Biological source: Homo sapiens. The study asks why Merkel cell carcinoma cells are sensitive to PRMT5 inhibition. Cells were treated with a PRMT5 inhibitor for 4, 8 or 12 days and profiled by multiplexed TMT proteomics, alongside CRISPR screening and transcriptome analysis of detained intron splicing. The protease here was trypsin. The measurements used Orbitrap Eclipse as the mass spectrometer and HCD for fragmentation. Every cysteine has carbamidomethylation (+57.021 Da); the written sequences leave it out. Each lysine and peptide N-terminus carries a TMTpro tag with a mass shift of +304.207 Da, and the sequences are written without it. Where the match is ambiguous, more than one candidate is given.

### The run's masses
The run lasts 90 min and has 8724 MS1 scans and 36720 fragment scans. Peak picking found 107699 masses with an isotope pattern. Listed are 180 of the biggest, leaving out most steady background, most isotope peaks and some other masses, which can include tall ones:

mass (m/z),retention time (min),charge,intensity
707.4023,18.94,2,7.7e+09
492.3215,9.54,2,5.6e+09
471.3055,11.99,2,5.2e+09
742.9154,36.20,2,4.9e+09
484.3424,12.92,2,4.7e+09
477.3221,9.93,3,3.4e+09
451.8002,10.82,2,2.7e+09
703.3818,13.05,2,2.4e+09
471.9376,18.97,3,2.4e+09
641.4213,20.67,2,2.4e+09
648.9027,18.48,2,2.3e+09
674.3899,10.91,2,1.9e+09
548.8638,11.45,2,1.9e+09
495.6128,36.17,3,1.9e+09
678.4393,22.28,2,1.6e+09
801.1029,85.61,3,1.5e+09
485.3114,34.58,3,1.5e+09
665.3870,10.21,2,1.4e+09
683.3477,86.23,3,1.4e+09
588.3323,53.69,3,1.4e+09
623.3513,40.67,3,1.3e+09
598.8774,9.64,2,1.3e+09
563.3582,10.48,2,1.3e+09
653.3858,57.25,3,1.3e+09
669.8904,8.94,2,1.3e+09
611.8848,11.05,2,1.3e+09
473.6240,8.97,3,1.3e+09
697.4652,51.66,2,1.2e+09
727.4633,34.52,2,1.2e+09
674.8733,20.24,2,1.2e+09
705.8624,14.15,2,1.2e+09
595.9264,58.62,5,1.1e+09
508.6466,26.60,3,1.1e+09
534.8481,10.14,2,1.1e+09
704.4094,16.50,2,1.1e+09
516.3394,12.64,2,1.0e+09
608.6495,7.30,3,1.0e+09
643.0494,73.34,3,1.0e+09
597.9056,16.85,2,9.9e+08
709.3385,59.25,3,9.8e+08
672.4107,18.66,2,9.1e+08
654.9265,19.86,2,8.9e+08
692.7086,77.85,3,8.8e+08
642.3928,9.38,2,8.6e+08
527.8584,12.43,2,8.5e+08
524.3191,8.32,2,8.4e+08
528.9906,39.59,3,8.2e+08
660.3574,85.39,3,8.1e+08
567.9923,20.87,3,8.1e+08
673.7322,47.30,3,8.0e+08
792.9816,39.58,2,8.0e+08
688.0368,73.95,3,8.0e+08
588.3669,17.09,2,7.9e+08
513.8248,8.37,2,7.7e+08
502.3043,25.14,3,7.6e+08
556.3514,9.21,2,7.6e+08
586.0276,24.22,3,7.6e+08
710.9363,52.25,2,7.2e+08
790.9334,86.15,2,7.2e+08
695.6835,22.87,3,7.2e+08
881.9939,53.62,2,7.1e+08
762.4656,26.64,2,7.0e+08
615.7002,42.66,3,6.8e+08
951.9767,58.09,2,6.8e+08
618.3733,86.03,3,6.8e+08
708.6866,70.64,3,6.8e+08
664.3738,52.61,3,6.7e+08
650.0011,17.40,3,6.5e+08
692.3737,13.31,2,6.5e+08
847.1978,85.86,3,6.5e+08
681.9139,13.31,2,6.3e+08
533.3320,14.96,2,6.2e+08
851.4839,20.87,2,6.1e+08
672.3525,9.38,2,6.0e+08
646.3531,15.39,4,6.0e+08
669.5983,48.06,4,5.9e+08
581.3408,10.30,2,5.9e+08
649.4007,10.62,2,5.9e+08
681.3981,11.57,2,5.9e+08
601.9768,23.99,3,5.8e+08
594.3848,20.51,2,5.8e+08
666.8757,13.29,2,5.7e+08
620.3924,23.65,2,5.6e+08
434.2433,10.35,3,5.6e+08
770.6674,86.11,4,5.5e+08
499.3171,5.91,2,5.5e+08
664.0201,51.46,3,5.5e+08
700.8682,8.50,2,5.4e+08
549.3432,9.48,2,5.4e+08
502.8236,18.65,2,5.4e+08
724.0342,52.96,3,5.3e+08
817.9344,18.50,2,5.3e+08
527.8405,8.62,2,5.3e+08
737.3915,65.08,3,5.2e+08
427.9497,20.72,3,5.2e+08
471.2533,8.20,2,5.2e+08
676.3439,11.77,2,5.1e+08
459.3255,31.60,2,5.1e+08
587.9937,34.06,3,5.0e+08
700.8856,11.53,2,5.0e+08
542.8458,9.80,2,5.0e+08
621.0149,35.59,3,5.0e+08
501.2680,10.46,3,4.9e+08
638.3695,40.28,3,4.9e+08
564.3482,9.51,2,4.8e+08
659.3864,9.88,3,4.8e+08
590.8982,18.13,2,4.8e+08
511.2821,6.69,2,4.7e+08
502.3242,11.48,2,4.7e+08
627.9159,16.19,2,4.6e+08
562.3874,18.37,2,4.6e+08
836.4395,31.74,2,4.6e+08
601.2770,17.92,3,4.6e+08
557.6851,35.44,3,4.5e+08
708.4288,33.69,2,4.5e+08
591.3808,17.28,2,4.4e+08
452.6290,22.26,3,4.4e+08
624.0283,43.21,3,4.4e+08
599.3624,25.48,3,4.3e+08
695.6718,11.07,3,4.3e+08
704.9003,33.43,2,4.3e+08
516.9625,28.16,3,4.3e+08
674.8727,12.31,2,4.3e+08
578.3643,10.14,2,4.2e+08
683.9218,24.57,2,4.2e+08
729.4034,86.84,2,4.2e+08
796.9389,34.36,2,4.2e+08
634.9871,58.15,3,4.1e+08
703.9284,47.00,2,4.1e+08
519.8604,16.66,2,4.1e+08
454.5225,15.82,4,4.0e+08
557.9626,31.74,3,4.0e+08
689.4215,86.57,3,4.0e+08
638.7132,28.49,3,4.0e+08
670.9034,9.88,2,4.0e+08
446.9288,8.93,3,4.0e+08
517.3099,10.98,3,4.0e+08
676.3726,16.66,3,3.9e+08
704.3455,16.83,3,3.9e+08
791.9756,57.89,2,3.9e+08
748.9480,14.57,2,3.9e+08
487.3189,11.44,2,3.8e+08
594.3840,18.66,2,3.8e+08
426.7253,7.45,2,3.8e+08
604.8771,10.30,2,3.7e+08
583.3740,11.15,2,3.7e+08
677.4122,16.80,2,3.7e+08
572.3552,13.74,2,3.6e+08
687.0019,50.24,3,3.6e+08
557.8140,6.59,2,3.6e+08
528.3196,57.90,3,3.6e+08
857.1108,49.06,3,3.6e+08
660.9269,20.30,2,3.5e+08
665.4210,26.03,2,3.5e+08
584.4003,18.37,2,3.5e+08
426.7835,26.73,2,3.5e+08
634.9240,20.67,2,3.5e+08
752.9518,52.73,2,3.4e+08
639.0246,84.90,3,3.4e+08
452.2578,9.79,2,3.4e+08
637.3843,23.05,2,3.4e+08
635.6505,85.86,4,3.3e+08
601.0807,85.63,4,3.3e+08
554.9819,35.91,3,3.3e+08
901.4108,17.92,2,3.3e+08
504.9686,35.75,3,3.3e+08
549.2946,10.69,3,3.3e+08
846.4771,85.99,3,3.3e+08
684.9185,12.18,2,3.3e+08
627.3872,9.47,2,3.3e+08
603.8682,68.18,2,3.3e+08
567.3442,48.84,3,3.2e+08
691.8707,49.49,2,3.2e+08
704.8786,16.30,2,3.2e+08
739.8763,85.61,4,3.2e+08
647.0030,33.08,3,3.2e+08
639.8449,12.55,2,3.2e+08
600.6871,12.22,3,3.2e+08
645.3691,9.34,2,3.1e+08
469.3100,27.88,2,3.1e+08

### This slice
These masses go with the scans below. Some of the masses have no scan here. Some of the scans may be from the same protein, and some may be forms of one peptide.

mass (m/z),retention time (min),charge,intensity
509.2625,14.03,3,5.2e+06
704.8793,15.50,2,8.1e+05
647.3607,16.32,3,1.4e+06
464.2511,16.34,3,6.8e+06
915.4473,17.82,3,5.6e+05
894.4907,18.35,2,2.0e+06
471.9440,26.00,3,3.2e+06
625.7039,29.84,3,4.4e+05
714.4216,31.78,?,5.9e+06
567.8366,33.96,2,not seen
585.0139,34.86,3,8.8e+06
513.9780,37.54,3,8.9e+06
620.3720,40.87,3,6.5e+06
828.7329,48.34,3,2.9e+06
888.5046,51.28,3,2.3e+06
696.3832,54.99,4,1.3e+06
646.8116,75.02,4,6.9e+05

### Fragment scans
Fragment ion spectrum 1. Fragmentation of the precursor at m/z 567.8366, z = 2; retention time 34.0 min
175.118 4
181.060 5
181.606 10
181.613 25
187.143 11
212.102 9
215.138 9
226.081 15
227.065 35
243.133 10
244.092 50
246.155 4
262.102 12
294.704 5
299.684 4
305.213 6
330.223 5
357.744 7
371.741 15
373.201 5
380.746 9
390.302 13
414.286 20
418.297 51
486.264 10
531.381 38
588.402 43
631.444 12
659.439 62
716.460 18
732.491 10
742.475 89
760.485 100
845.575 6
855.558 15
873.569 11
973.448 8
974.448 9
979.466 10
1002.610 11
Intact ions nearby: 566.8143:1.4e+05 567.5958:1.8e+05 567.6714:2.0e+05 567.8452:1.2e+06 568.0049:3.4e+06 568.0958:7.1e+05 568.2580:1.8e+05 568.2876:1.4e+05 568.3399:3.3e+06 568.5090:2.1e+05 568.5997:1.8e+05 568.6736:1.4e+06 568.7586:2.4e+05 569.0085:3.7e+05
Possible peptides:
1. ILGATIEN - 0.95
Protein: Keratin, type I cytoskeletal 19 (KRT19, P08727) (or a close relative)
Interpreted peaks:
175.118 4 none
181.060 5 none
181.606 10 none
181.613 25 none
187.143 11 internal TI-CO
212.102 9 none
215.138 9 internal TI
226.081 15 none
227.065 35 none
243.133 10 internal IE
244.092 50 y(2)-H2O
246.155 4 none
262.102 12 y(2)
294.704 5 none
299.684 4 none
305.213 6 tag ion
330.223 5 none
357.744 7 none
371.741 15 none
373.201 5 none
380.746 9 none
390.302 13 a(1)
414.286 20 none
418.297 51 b(1)
486.264 10 none
531.381 38 b(2)
588.402 43 b(3)
631.444 12 a(4)
659.439 62 b(4)
716.460 18 none
732.491 10 a(5)
742.475 89 b(5)-H2O
760.485 100 b(5)
845.575 6 a(6)
855.558 15 b(6)-H2O
873.569 11 b(6)
973.448 8 none
974.448 9 none
979.466 10 none
1002.610 11 b(7)

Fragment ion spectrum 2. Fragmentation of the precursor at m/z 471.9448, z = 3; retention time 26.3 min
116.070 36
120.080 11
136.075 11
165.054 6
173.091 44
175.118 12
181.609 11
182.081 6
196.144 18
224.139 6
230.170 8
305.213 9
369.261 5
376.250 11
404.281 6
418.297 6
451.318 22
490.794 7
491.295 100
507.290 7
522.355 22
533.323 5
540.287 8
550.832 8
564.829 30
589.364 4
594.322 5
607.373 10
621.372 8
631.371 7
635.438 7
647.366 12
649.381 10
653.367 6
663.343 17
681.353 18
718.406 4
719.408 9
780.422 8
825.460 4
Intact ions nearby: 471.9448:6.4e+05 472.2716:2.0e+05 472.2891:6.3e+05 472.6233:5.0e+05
Possible peptides:
1. KEDFLGP - 0.75
Protein: Plakophilin-3 (PKP3, Q9Y446), if the peptide is right
Interpreted peaks:
116.070 36 y(1)
120.080 11 immonium F
136.075 11 none
165.054 6 none
173.091 44 y(2)
175.118 12 none
181.609 11 none
182.081 6 none
196.144 18 none
224.139 6 none
230.170 8 none
305.213 9 tag ion
369.261 5 b(1)(2+)
376.250 11 none
404.281 6 none
418.297 6 none
451.318 22 none
490.794 7 none
491.295 100 b(3)(2+)
507.290 7 none
522.355 22 none
533.323 5 none
540.287 8 none
550.832 8 none
564.829 30 b(4)(2+)
589.364 4 none
594.322 5 none
607.373 10 none
621.372 8 b(5)(2+)
631.371 7 none
635.438 7 none
647.366 12 none
649.381 10 none
653.367 6 none
663.343 17 none
681.353 18 none
718.406 4 none
719.408 9 none
780.422 8 none
825.460 4 none

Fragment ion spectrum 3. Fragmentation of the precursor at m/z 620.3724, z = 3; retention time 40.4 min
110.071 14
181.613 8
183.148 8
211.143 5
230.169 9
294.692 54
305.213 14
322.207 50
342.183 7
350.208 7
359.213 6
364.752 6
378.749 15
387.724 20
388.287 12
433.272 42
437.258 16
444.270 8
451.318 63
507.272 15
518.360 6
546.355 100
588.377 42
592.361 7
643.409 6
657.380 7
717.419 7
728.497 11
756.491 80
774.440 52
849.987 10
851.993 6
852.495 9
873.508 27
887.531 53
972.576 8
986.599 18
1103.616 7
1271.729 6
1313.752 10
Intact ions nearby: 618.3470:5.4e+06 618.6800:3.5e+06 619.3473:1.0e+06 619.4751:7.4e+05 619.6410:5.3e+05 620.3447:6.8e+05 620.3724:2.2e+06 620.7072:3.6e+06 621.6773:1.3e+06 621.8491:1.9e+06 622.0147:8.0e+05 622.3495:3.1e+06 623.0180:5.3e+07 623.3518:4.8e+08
Possible peptides:
1. QLPIMVVGEHK - 0.99
Protein: WD repeat-containing protein 47 (WDR47, O94967)
Interpreted peaks:
110.071 14 immonium H
181.613 8 none
183.148 8 internal LP-CO
211.143 5 internal LP
230.169 9 none
294.692 54 y(2)(2+)
305.213 14 tag ion
322.207 50 none
342.183 7 internal PIM
350.208 7 y(3)-H2O(2+)
359.213 6 y(3)(2+)
364.752 6 none
378.749 15 none
387.724 20 y(4)(2+)
388.287 12 none
433.272 42 b(1)
437.258 16 y(5)(2+)
444.270 8 none
451.318 63 y(1)
507.272 15 none
518.360 6 a(2)
546.355 100 b(2)
588.377 42 y(2)
592.361 7 none
643.409 6 b(3)
657.380 7 y(9)(2+)
717.419 7 y(3)
728.497 11 a(4)
756.491 80 b(4)
774.440 52 y(4)
849.987 10 none
851.993 6 none
852.495 9 none
873.508 27 y(5)
887.531 53 b(5)
972.576 8 y(6)
986.599 18 b(6)
1103.616 7 y(7)
1271.729 6 b(9)
1313.752 10 y(9)

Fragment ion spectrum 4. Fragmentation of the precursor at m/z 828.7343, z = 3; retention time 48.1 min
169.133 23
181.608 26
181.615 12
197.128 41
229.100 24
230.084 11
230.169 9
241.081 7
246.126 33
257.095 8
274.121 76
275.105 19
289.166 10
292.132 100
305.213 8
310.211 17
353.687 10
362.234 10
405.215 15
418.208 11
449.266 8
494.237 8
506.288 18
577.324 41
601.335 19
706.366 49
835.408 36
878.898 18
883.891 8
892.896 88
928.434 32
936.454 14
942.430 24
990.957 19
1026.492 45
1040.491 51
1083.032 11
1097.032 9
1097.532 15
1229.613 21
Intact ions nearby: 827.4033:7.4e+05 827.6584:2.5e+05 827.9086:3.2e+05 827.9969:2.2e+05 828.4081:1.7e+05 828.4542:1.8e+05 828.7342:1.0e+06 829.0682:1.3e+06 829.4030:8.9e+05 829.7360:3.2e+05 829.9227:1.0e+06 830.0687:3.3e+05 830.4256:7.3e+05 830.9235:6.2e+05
Possible peptides:
1. GSGAEETSTMEEDRVPVICI - 0.99
Protein: Repressor of RNA polymerase III transcription MAF1 homolog (MAF1, Q9H063)
Interpreted peaks:
169.133 23 internal VP-CO
181.608 26 none
181.615 12 none
197.128 41 internal VP
229.100 24 none
230.084 11 none
230.169 9 none
241.081 7 none
246.126 33 none
257.095 8 none
274.121 76 y(2)-H2O
275.105 19 none
289.166 10 none
292.132 100 y(2)
305.213 8 tag ion
310.211 17 internal PVI
353.687 10 none
362.234 10 b(1)
405.215 15 y(3)
418.208 11 none
449.266 8 b(2)
494.237 8 none
506.288 18 b(3)
577.324 41 b(4)
601.335 19 y(5)
706.366 49 b(5)
835.408 36 b(6)
878.898 18 none
883.891 8 b(14)-H2O(2+)
892.896 88 b(14)(2+)
928.434 32 none
936.454 14 b(7)
942.430 24 b(15)(2+)
990.957 19 b(16)(2+)
1026.492 45 none
1040.491 51 b(17)(2+)
1083.032 11 none
1097.032 9 b(18)(2+)
1097.532 15 b(18)(2+) isotope
1229.613 21 y(10)

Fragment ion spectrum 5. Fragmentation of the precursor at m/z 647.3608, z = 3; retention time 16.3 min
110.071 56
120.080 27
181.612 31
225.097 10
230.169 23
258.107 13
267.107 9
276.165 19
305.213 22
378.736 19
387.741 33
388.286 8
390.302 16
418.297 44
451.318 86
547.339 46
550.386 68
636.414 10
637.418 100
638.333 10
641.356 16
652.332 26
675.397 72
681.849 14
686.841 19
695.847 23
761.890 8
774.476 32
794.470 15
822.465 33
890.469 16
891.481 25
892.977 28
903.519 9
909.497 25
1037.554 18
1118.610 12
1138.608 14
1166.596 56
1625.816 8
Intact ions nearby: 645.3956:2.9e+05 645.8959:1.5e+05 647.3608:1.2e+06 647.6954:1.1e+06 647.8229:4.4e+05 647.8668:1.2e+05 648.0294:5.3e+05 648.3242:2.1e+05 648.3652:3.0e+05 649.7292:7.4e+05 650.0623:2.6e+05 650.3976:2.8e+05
Possible peptides:
1. IEQFSQEHSVK - 0.99
Protein: CWF19-like protein 2 (CWF19L2, Q2TBE0)
Interpreted peaks:
110.071 56 immonium H
120.080 27 immonium F
181.612 31 none
225.097 10 internal HS
230.169 23 none
258.107 13 internal EQ
267.107 9 internal EH
276.165 19 none
305.213 22 tag ion
378.736 19 y(4)-H2O(2+)
387.741 33 y(4)(2+)
388.286 8 none
390.302 16 a(1)
418.297 44 b(1)
451.318 86 y(1)
547.339 46 b(2)
550.386 68 y(2)
636.414 10 none
637.418 100 y(3)
638.333 10 none
641.356 16 prec-H2O(3+)
652.332 26 b(8)(2+)
675.397 72 b(3)
681.849 14 none
686.841 19 b(9)-H2O(2+)
695.847 23 b(9)(2+)
761.890 8 y(10)(2+)
774.476 32 y(4)
794.470 15 a(4)
822.465 33 b(4)
890.469 16 none
891.481 25 b(5)-H2O
892.977 28 none
903.519 9 y(5)
909.497 25 b(5)
1037.554 18 b(6)
1118.610 12 y(7)
1138.608 14 a(7)
1166.596 56 b(7)
1625.816 8 none

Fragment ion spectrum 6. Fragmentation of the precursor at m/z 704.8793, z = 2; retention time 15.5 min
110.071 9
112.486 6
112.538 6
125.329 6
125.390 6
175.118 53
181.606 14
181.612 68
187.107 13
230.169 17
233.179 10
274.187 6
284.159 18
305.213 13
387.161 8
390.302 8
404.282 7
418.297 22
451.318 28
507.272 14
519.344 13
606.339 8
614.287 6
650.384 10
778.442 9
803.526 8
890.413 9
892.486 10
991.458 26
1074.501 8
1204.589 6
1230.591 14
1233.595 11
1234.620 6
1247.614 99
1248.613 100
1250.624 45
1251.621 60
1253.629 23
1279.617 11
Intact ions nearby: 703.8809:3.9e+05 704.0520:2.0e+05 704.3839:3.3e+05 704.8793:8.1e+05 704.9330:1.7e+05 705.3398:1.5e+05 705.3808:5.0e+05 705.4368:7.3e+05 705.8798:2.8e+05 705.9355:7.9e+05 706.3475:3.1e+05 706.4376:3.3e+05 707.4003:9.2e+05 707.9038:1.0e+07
Possible peptides:
1. ITMQNLNDR - 0.50
2. LTMQNLNDR - 0.50
Leucine and isoleucine cannot be told apart here.
Protein: Keratin, type I cytoskeletal 19 (KRT19, P08727) (or a close relative)
Interpreted peaks for the first candidate:
110.071 9 none
112.486 6 none
112.538 6 none
125.329 6 none
125.390 6 none
175.118 53 y(1)
181.606 14 none
181.612 68 none
187.107 13 none
230.169 17 none
233.179 10 none
274.187 6 none
284.159 18 none
305.213 13 tag ion
387.161 8 y(3)-NH3
390.302 8 a(1)
404.282 7 none
418.297 22 b(1)
451.318 28 none
507.272 14 none
519.344 13 b(2)
606.339 8 none
614.287 6 y(5)-NH3
650.384 10 b(3)
778.442 9 b(4)
803.526 8 none
890.413 9 y(7)
892.486 10 b(5)
991.458 26 y(8)
1074.501 8 none
1204.589 6 none
1230.591 14 none
1233.595 11 none
1234.620 6 none
1247.614 99 none
1248.613 100 none
1250.624 45 none
1251.621 60 none
1253.629 23 none
1279.617 11 none

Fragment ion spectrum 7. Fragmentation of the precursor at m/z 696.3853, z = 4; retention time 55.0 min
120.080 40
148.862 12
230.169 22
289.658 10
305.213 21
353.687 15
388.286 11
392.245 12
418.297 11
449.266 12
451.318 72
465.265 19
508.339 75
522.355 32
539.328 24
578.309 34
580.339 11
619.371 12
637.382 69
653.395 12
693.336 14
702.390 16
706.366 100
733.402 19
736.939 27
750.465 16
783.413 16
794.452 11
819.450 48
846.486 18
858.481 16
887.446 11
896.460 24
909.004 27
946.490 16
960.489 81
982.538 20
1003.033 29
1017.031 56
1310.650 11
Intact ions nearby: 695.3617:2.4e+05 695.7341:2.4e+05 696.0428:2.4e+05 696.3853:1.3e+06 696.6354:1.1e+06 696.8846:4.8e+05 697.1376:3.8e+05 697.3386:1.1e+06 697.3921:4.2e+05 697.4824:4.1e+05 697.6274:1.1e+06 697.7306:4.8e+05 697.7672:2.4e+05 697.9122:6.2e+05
Possible peptides:
1. SGEQIFTQDVRPEQLLEGK - 0.99
Protein: Caskin-2 (CASKIN2, Q8WXE0)
Interpreted peaks:
120.080 40 immonium F
148.862 12 none
230.169 22 none
289.658 10 none
305.213 21 tag ion
353.687 15 none
388.286 11 none
392.245 12 b(1)
418.297 11 none
449.266 12 b(2)
451.318 72 y(1)
465.265 19 none
508.339 75 y(2)
522.355 32 none
539.328 24 none
578.309 34 b(3)
580.339 11 none
619.371 12 y(3)-H2O
637.382 69 y(3)
653.395 12 none
693.336 14 none
702.390 16 none
706.366 100 b(4)
733.402 19 none
736.939 27 y(10)(2+)
750.465 16 y(4)
783.413 16 b(11)(2+)
794.452 11 y(11)(2+)
819.450 48 b(5)
846.486 18 none
858.481 16 y(12)(2+)
887.446 11 none
896.460 24 b(13)(2+)
909.004 27 y(13)(2+)
946.490 16 none
960.489 81 b(14)(2+)
982.538 20 y(14)(2+)
1003.033 29 none
1017.031 56 b(15)(2+)
1310.650 11 b(9)

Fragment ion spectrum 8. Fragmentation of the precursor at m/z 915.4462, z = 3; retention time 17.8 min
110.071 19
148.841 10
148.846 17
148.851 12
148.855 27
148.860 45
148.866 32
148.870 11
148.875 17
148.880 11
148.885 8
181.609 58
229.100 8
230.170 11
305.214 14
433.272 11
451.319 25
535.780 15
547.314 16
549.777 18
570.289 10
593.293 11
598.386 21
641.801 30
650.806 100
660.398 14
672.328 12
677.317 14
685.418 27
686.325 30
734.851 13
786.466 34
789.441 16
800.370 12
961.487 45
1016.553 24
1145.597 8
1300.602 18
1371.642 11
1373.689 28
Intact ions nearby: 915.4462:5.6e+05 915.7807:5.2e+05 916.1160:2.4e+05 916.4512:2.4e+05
Possible peptides:
1. QNLEGDHSDAPMETETSFK - 0.99
Protein: Heat shock 70 kDa protein 4L (HSPA4L, O95757)
Interpreted peaks:
110.071 19 immonium H
148.841 10 none
148.846 17 none
148.851 12 none
148.855 27 none
148.860 45 none
148.866 32 none
148.870 11 none
148.875 17 none
148.880 11 none
148.885 8 none
181.609 58 none
229.100 8 internal PM
230.170 11 none
305.214 14 tag ion
433.272 11 b(1)
451.319 25 y(1)
535.780 15 none
547.314 16 b(2)
549.777 18 b(7)(2+)
570.289 10 none
593.293 11 b(8)(2+)
598.386 21 y(2)
641.801 30 b(9)-H2O(2+)
650.806 100 b(9)(2+)
660.398 14 b(3)
672.328 12 none
677.317 14 b(10)-H2O(2+)
685.418 27 y(3)
686.325 30 b(10)(2+)
734.851 13 b(11)(2+)
786.466 34 y(4)
789.441 16 b(4)
800.370 12 b(12)(2+)
961.487 45 b(6)
1016.553 24 y(6)
1145.597 8 y(7)
1300.602 18 b(9)
1371.642 11 b(10)
1373.689 28 y(9)

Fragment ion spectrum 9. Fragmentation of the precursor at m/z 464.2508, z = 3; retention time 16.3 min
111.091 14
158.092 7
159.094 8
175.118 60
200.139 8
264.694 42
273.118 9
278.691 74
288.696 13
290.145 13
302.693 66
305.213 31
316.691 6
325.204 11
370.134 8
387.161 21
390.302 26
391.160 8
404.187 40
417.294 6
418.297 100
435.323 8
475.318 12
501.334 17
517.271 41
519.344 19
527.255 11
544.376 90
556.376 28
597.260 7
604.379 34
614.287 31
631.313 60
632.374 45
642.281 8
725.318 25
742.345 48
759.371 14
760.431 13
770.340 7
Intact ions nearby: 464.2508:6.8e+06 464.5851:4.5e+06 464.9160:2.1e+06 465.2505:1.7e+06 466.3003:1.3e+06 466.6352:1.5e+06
Possible peptides:
1. LT(-18.01)MQNLNDR - 0.70
2. IT(-18.01)MQNLNDR - 0.15
Leucine and isoleucine cannot be told apart here.
Protein: Keratin, type I cytoskeletal 19 (KRT19, P08727) (or a close relative)
Interpreted peaks for the first candidate:
111.091 14 none
158.092 7 y(1)-NH3
159.094 8 none
175.118 60 y(1)
200.139 8 none
264.694 42 none
273.118 9 y(2)-NH3
278.691 74 none
288.696 13 none
290.145 13 y(2)
302.693 66 none
305.213 31 tag ion
316.691 6 none
325.204 11 none
370.134 8 none
387.161 21 y(3)-NH3
390.302 26 a(1)
391.160 8 none
404.187 40 y(3)
417.294 6 none
418.297 100 b(1)
435.323 8 none
475.318 12 none
501.334 17 b(2)
517.271 41 y(4)
519.344 19 none
527.255 11 none
544.376 90 none
556.376 28 none
597.260 7 none
604.379 34 a(3)
614.287 31 y(5)-NH3
631.313 60 y(5)
632.374 45 b(3)
642.281 8 none
725.318 25 none
742.345 48 y(6)-NH3
759.371 14 y(6)
760.431 13 b(4)
770.340 7 none

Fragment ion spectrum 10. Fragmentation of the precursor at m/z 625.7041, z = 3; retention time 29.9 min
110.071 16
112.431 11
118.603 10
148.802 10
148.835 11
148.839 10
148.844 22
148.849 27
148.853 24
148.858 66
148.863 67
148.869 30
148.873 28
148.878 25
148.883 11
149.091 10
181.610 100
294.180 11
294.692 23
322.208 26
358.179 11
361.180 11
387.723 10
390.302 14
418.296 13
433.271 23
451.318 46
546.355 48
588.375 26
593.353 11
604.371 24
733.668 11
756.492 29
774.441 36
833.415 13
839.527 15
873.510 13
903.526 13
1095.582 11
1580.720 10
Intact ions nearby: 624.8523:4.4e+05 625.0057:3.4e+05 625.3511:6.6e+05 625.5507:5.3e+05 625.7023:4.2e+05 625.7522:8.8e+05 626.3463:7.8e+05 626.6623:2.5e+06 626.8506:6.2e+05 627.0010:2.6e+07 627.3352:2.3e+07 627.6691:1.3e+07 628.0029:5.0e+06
Compared with scan 3, this peptide measures about 16.00 Da heavier. The peaks in common include scan 3's b(2), b(4), y(1), y(2), y(2)(2+), y(4), y(4)(2+) and y(5). Moved by the same mass: that scan's b(5) to 903.526.
Possible peptides:
1. QLPIM(+15.99)VVGEHK - 0.99
Protein: WD repeat-containing protein 47 (WDR47, O94967)
Interpreted peaks:
110.071 16 immonium H
112.431 11 none
118.603 10 none
148.802 10 none
148.835 11 none
148.839 10 none
148.844 22 none
148.849 27 none
148.853 24 none
148.858 66 none
148.863 67 none
148.869 30 none
148.873 28 none
148.878 25 none
148.883 11 none
149.091 10 none
181.610 100 none
294.180 11 none
294.692 23 y(2)(2+)
322.208 26 none
358.179 11 internal PIM(+15.99)
361.180 11 none
387.723 10 y(4)(2+)
390.302 14 none
418.296 13 none
433.271 23 b(1)
451.318 46 y(1)
546.355 48 b(2)
588.375 26 y(2)
593.353 11 none
604.371 24 prec-CH4SO(3+)
733.668 11 none
756.492 29 b(4)
774.441 36 y(4)
833.415 13 none
839.527 15 b(5)-CH4SO
873.510 13 y(5)
903.526 13 b(5)
1095.582 11 none
1580.720 10 none

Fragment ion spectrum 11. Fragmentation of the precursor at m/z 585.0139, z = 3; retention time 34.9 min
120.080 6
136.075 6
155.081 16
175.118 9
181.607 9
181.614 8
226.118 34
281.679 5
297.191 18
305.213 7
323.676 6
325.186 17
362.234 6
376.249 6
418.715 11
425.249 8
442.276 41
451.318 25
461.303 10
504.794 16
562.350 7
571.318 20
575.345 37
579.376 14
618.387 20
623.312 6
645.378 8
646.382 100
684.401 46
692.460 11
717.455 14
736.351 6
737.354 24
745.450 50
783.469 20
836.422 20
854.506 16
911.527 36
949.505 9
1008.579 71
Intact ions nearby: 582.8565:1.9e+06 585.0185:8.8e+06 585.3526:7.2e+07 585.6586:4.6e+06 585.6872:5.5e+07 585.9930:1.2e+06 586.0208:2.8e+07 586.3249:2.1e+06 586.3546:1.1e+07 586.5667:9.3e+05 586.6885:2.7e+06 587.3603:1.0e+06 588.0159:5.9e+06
Possible peptides:
1. GVGGAVPGAVLEPVAR - 0.99
Protein: Plakophilin-3 (PKP3, Q9Y446)
Interpreted peaks:
120.080 6 none
136.075 6 none
155.081 16 internal PG
175.118 9 y(1)
181.607 9 none
181.614 8 none
226.118 34 internal PGA
281.679 5 none
297.191 18 none
305.213 7 tag ion
323.676 6 none
325.186 17 internal GAVP
362.234 6 b(1)
376.249 6 none
418.715 11 none
425.249 8 y(4)-NH3
442.276 41 y(4)
451.318 25 none
461.303 10 b(2)
504.794 16 y(10)(2+)
562.350 7 none
571.318 20 y(5)
575.345 37 b(4)
579.376 14 none
618.387 20 a(5)
623.312 6 none
645.378 8 none
646.382 100 b(5)
684.401 46 y(6)
692.460 11 none
717.455 14 a(6)
736.351 6 none
737.354 24 none
745.450 50 b(6)
783.469 20 y(7)
836.422 20 none
854.506 16 y(8)
911.527 36 y(9)
949.505 9 none
1008.579 71 y(10)

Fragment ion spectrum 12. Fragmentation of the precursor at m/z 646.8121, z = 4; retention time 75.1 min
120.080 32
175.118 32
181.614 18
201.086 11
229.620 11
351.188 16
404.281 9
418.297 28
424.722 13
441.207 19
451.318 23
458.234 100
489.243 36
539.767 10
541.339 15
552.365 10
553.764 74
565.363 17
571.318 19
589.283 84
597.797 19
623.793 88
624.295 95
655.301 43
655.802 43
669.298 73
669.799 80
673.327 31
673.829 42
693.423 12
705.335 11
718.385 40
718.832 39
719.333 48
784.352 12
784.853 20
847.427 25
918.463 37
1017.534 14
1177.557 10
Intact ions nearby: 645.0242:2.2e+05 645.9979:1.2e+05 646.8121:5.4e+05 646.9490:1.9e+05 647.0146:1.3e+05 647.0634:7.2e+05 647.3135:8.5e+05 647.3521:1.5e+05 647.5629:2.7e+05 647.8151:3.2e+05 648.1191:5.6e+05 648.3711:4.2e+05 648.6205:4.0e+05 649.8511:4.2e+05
Possible peptides:
1. VHCFEEACVMVAEFIPADR - 0.99
Protein: WD repeat-containing protein 47 (WDR47, O94967)
Interpreted peaks:
120.080 32 immonium F
175.118 32 y(1)
181.614 18 none
201.086 11 internal EA
229.620 11 y(4)(2+)
351.188 16 b(3)(2+)
404.281 9 b(1)
418.297 28 none
424.722 13 b(4)(2+)
441.207 19 y(4)-NH3
451.318 23 none
458.234 100 y(4)
489.243 36 b(5)(2+)
539.767 10 none
541.339 15 b(2)
552.365 10 none
553.764 74 b(6)(2+)
565.363 17 none
571.318 19 y(5)
589.283 84 b(7)(2+)
597.797 19 none
623.793 88 none
624.295 95 none
655.301 43 none
655.802 43 none
669.298 73 b(8)(2+)
669.799 80 b(8)(2+) isotope
673.327 31 none
673.829 42 none
693.423 12 none
705.335 11 none
718.385 40 y(6)
718.832 39 b(9)(2+)
719.333 48 b(9)(2+) isotope
784.352 12 b(10)(2+)
784.853 20 b(10)(2+) isotope
847.427 25 y(7)
918.463 37 y(8)
1017.534 14 y(9)
1177.557 10 b(7)

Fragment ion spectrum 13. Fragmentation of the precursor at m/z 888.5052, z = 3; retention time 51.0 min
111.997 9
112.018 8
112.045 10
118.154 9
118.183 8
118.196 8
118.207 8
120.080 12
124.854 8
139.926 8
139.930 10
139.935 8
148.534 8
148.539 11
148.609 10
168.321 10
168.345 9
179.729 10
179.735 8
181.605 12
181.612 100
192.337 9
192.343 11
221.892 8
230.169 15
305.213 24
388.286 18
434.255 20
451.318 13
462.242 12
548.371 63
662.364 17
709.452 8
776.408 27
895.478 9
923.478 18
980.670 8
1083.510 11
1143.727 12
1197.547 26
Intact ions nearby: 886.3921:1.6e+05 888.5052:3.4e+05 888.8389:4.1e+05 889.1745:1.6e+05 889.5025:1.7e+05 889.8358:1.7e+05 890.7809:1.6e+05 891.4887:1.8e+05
Possible peptides:
1. ELDNFCNPIIYKPK - 0.99
Protein: Heat shock 70 kDa protein 4L (HSPA4L, O95757)
Interpreted peaks:
111.997 9 none
112.018 8 none
112.045 10 none
118.154 9 none
118.183 8 none
118.196 8 none
118.207 8 none
120.080 12 immonium F
124.854 8 none
139.926 8 none
139.930 10 none
139.935 8 none
148.534 8 none
148.539 11 none
148.609 10 none
168.321 10 none
168.345 9 none
179.729 10 none
179.735 8 none
181.605 12 none
181.612 100 none
192.337 9 none
192.343 11 none
221.892 8 none
230.169 15 none
305.213 24 tag ion
388.286 18 none
434.255 20 b(1)
451.318 13 y(1)
462.242 12 none
548.371 63 y(2)
662.364 17 b(3)
709.452 8 internal IYK
776.408 27 b(4)
895.478 9 a(5)
923.478 18 b(5)
980.670 8 y(3)
1083.510 11 b(6)
1143.727 12 y(4)
1197.547 26 b(7)

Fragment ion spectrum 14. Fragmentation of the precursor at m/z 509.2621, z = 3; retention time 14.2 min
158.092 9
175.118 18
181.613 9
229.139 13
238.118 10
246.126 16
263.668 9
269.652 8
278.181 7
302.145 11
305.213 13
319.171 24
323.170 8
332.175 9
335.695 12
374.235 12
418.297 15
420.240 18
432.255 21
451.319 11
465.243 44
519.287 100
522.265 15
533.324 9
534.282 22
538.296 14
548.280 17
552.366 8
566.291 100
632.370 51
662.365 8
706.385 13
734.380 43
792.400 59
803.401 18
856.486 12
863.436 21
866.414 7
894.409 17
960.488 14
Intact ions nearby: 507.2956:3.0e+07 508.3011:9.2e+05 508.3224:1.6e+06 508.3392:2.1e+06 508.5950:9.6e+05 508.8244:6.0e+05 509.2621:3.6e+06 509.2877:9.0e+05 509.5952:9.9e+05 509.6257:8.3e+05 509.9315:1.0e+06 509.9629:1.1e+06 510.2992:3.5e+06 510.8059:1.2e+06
Possible peptides:
1. CTPACISLGSR - 0.99
Protein: Heat shock 70 kDa protein 4L (HSPA4L, O95757)
Interpreted peaks:
158.092 9 y(1)-NH3
175.118 18 y(1)
181.613 9 none
229.139 13 none
238.118 10 none
246.126 16 none
263.668 9 none
269.652 8 none
278.181 7 none
302.145 11 y(3)-NH3
305.213 13 tag ion
319.171 24 y(3)
323.170 8 none
332.175 9 none
335.695 12 none
374.235 12 none
418.297 15 none
420.240 18 none
432.255 21 y(4)
451.319 11 none
465.243 44 b(1)
519.287 100 y(5)
522.265 15 y(10)-H2O(2+)
533.324 9 none
534.282 22 none
538.296 14 a(2)
548.280 17 b(2)-H2O
552.366 8 none
566.291 100 b(2)
632.370 51 y(6)
662.365 8 none
706.385 13 a(4)
734.380 43 b(4)
792.400 59 y(7)
803.401 18 none
856.486 12 none
863.436 21 y(8)
866.414 7 a(5)
894.409 17 b(5)
960.488 14 y(9)

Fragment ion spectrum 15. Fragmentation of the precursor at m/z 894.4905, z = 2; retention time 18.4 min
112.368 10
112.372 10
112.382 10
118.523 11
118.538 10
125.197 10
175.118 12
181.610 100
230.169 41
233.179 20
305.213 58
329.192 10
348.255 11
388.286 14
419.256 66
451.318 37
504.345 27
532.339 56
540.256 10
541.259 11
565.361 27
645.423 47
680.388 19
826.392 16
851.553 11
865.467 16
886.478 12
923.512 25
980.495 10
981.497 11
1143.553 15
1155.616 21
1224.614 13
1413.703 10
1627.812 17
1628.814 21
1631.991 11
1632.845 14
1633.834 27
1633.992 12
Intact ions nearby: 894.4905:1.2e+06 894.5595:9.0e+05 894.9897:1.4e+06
Possible peptides:
1. NLIYDNADNK - 0.99
Protein: Plakophilin-3 (PKP3, Q9Y446)
Interpreted peaks:
112.368 10 none
112.372 10 none
112.382 10 none
118.523 11 none
118.538 10 none
125.197 10 none
175.118 12 none
181.610 100 none
230.169 41 none
233.179 20 none
305.213 58 tag ion
329.192 10 none
348.255 11 none
388.286 14 none
419.256 66 b(1)
451.318 37 y(1)
504.345 27 a(2)
532.339 56 b(2)
540.256 10 none
541.259 11 none
565.361 27 y(2)
645.423 47 b(3)
680.388 19 y(3)
826.392 16 none
851.553 11 none
865.467 16 y(5)
886.478 12 none
923.512 25 b(5)
980.495 10 y(6)
981.497 11 y(6) isotope
1143.553 15 y(7)
1155.616 21 none
1224.614 13 none
1413.703 10 none
1627.812 17 none
1628.814 21 none
1631.991 11 none
1632.845 14 none
1633.834 27 none
1633.992 12 none

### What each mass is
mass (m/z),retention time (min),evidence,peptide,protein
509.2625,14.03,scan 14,CTPACISLGSR,HSPA4L
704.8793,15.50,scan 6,ITMQNLNDR (I or L uncertain),KRT19 (or a close relative)
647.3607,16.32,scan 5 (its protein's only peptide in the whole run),IEQFSQEHSVK,CWF19L2 (rests on one peptide)
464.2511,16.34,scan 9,LT(-18.01)MQNLNDR (I or L uncertain),KRT19 (or a close relative)
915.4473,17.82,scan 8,QNLEGDHSDAPMETETSFK,HSPA4L
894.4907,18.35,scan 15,NLIYDNADNK,PKP3
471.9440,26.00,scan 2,KEDFLGP (uncertain),"PKP3, if the peptide is right"
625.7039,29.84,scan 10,QLPIM(+15.99)VVGEHK,WDR47
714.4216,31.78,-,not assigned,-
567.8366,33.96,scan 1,ILGATIEN,KRT19 (or a close relative)
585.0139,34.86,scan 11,GVGGAVPGAVLEPVAR,PKP3
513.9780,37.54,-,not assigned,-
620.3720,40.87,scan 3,QLPIMVVGEHK,WDR47
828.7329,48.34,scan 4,GSGAEETSTMEEDRVPVICI,MAF1
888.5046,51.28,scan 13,ELDNFCNPIIYKPK,HSPA4L
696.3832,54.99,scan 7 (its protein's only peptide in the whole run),SGEQIFTQDVRPEQLLEGK,CASKIN2 (rests on one peptide)
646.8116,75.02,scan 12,VHCFEEACVMVAEFIPADR,WDR47

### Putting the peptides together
- Scans 1, 6 and 9: 3 peptides of Keratin, type I cytoskeletal 19 (KRT19, P08727). These scans cover residues 82-90 and 141-148 of its 400 residues. Each could also come from a close relative.
- Scans 3, 10 and 12: 2 peptides of WD repeat-containing protein 47 (WDR47, O94967). These scans cover residues 162-180 and 878-888 of its 919 residues.
- Scans 8, 13 and 14: 3 peptides of Heat shock 70 kDa protein 4L (HSPA4L, O95757). These scans cover residues 34-44, 501-519 and 777-790 of its 839 residues.
- Scans 11 and 15: 2 peptides of Plakophilin-3 (PKP3, Q9Y446). These scans cover residues 262-277 and 387-396 of its 797 residues. Scan 2 may belong here too.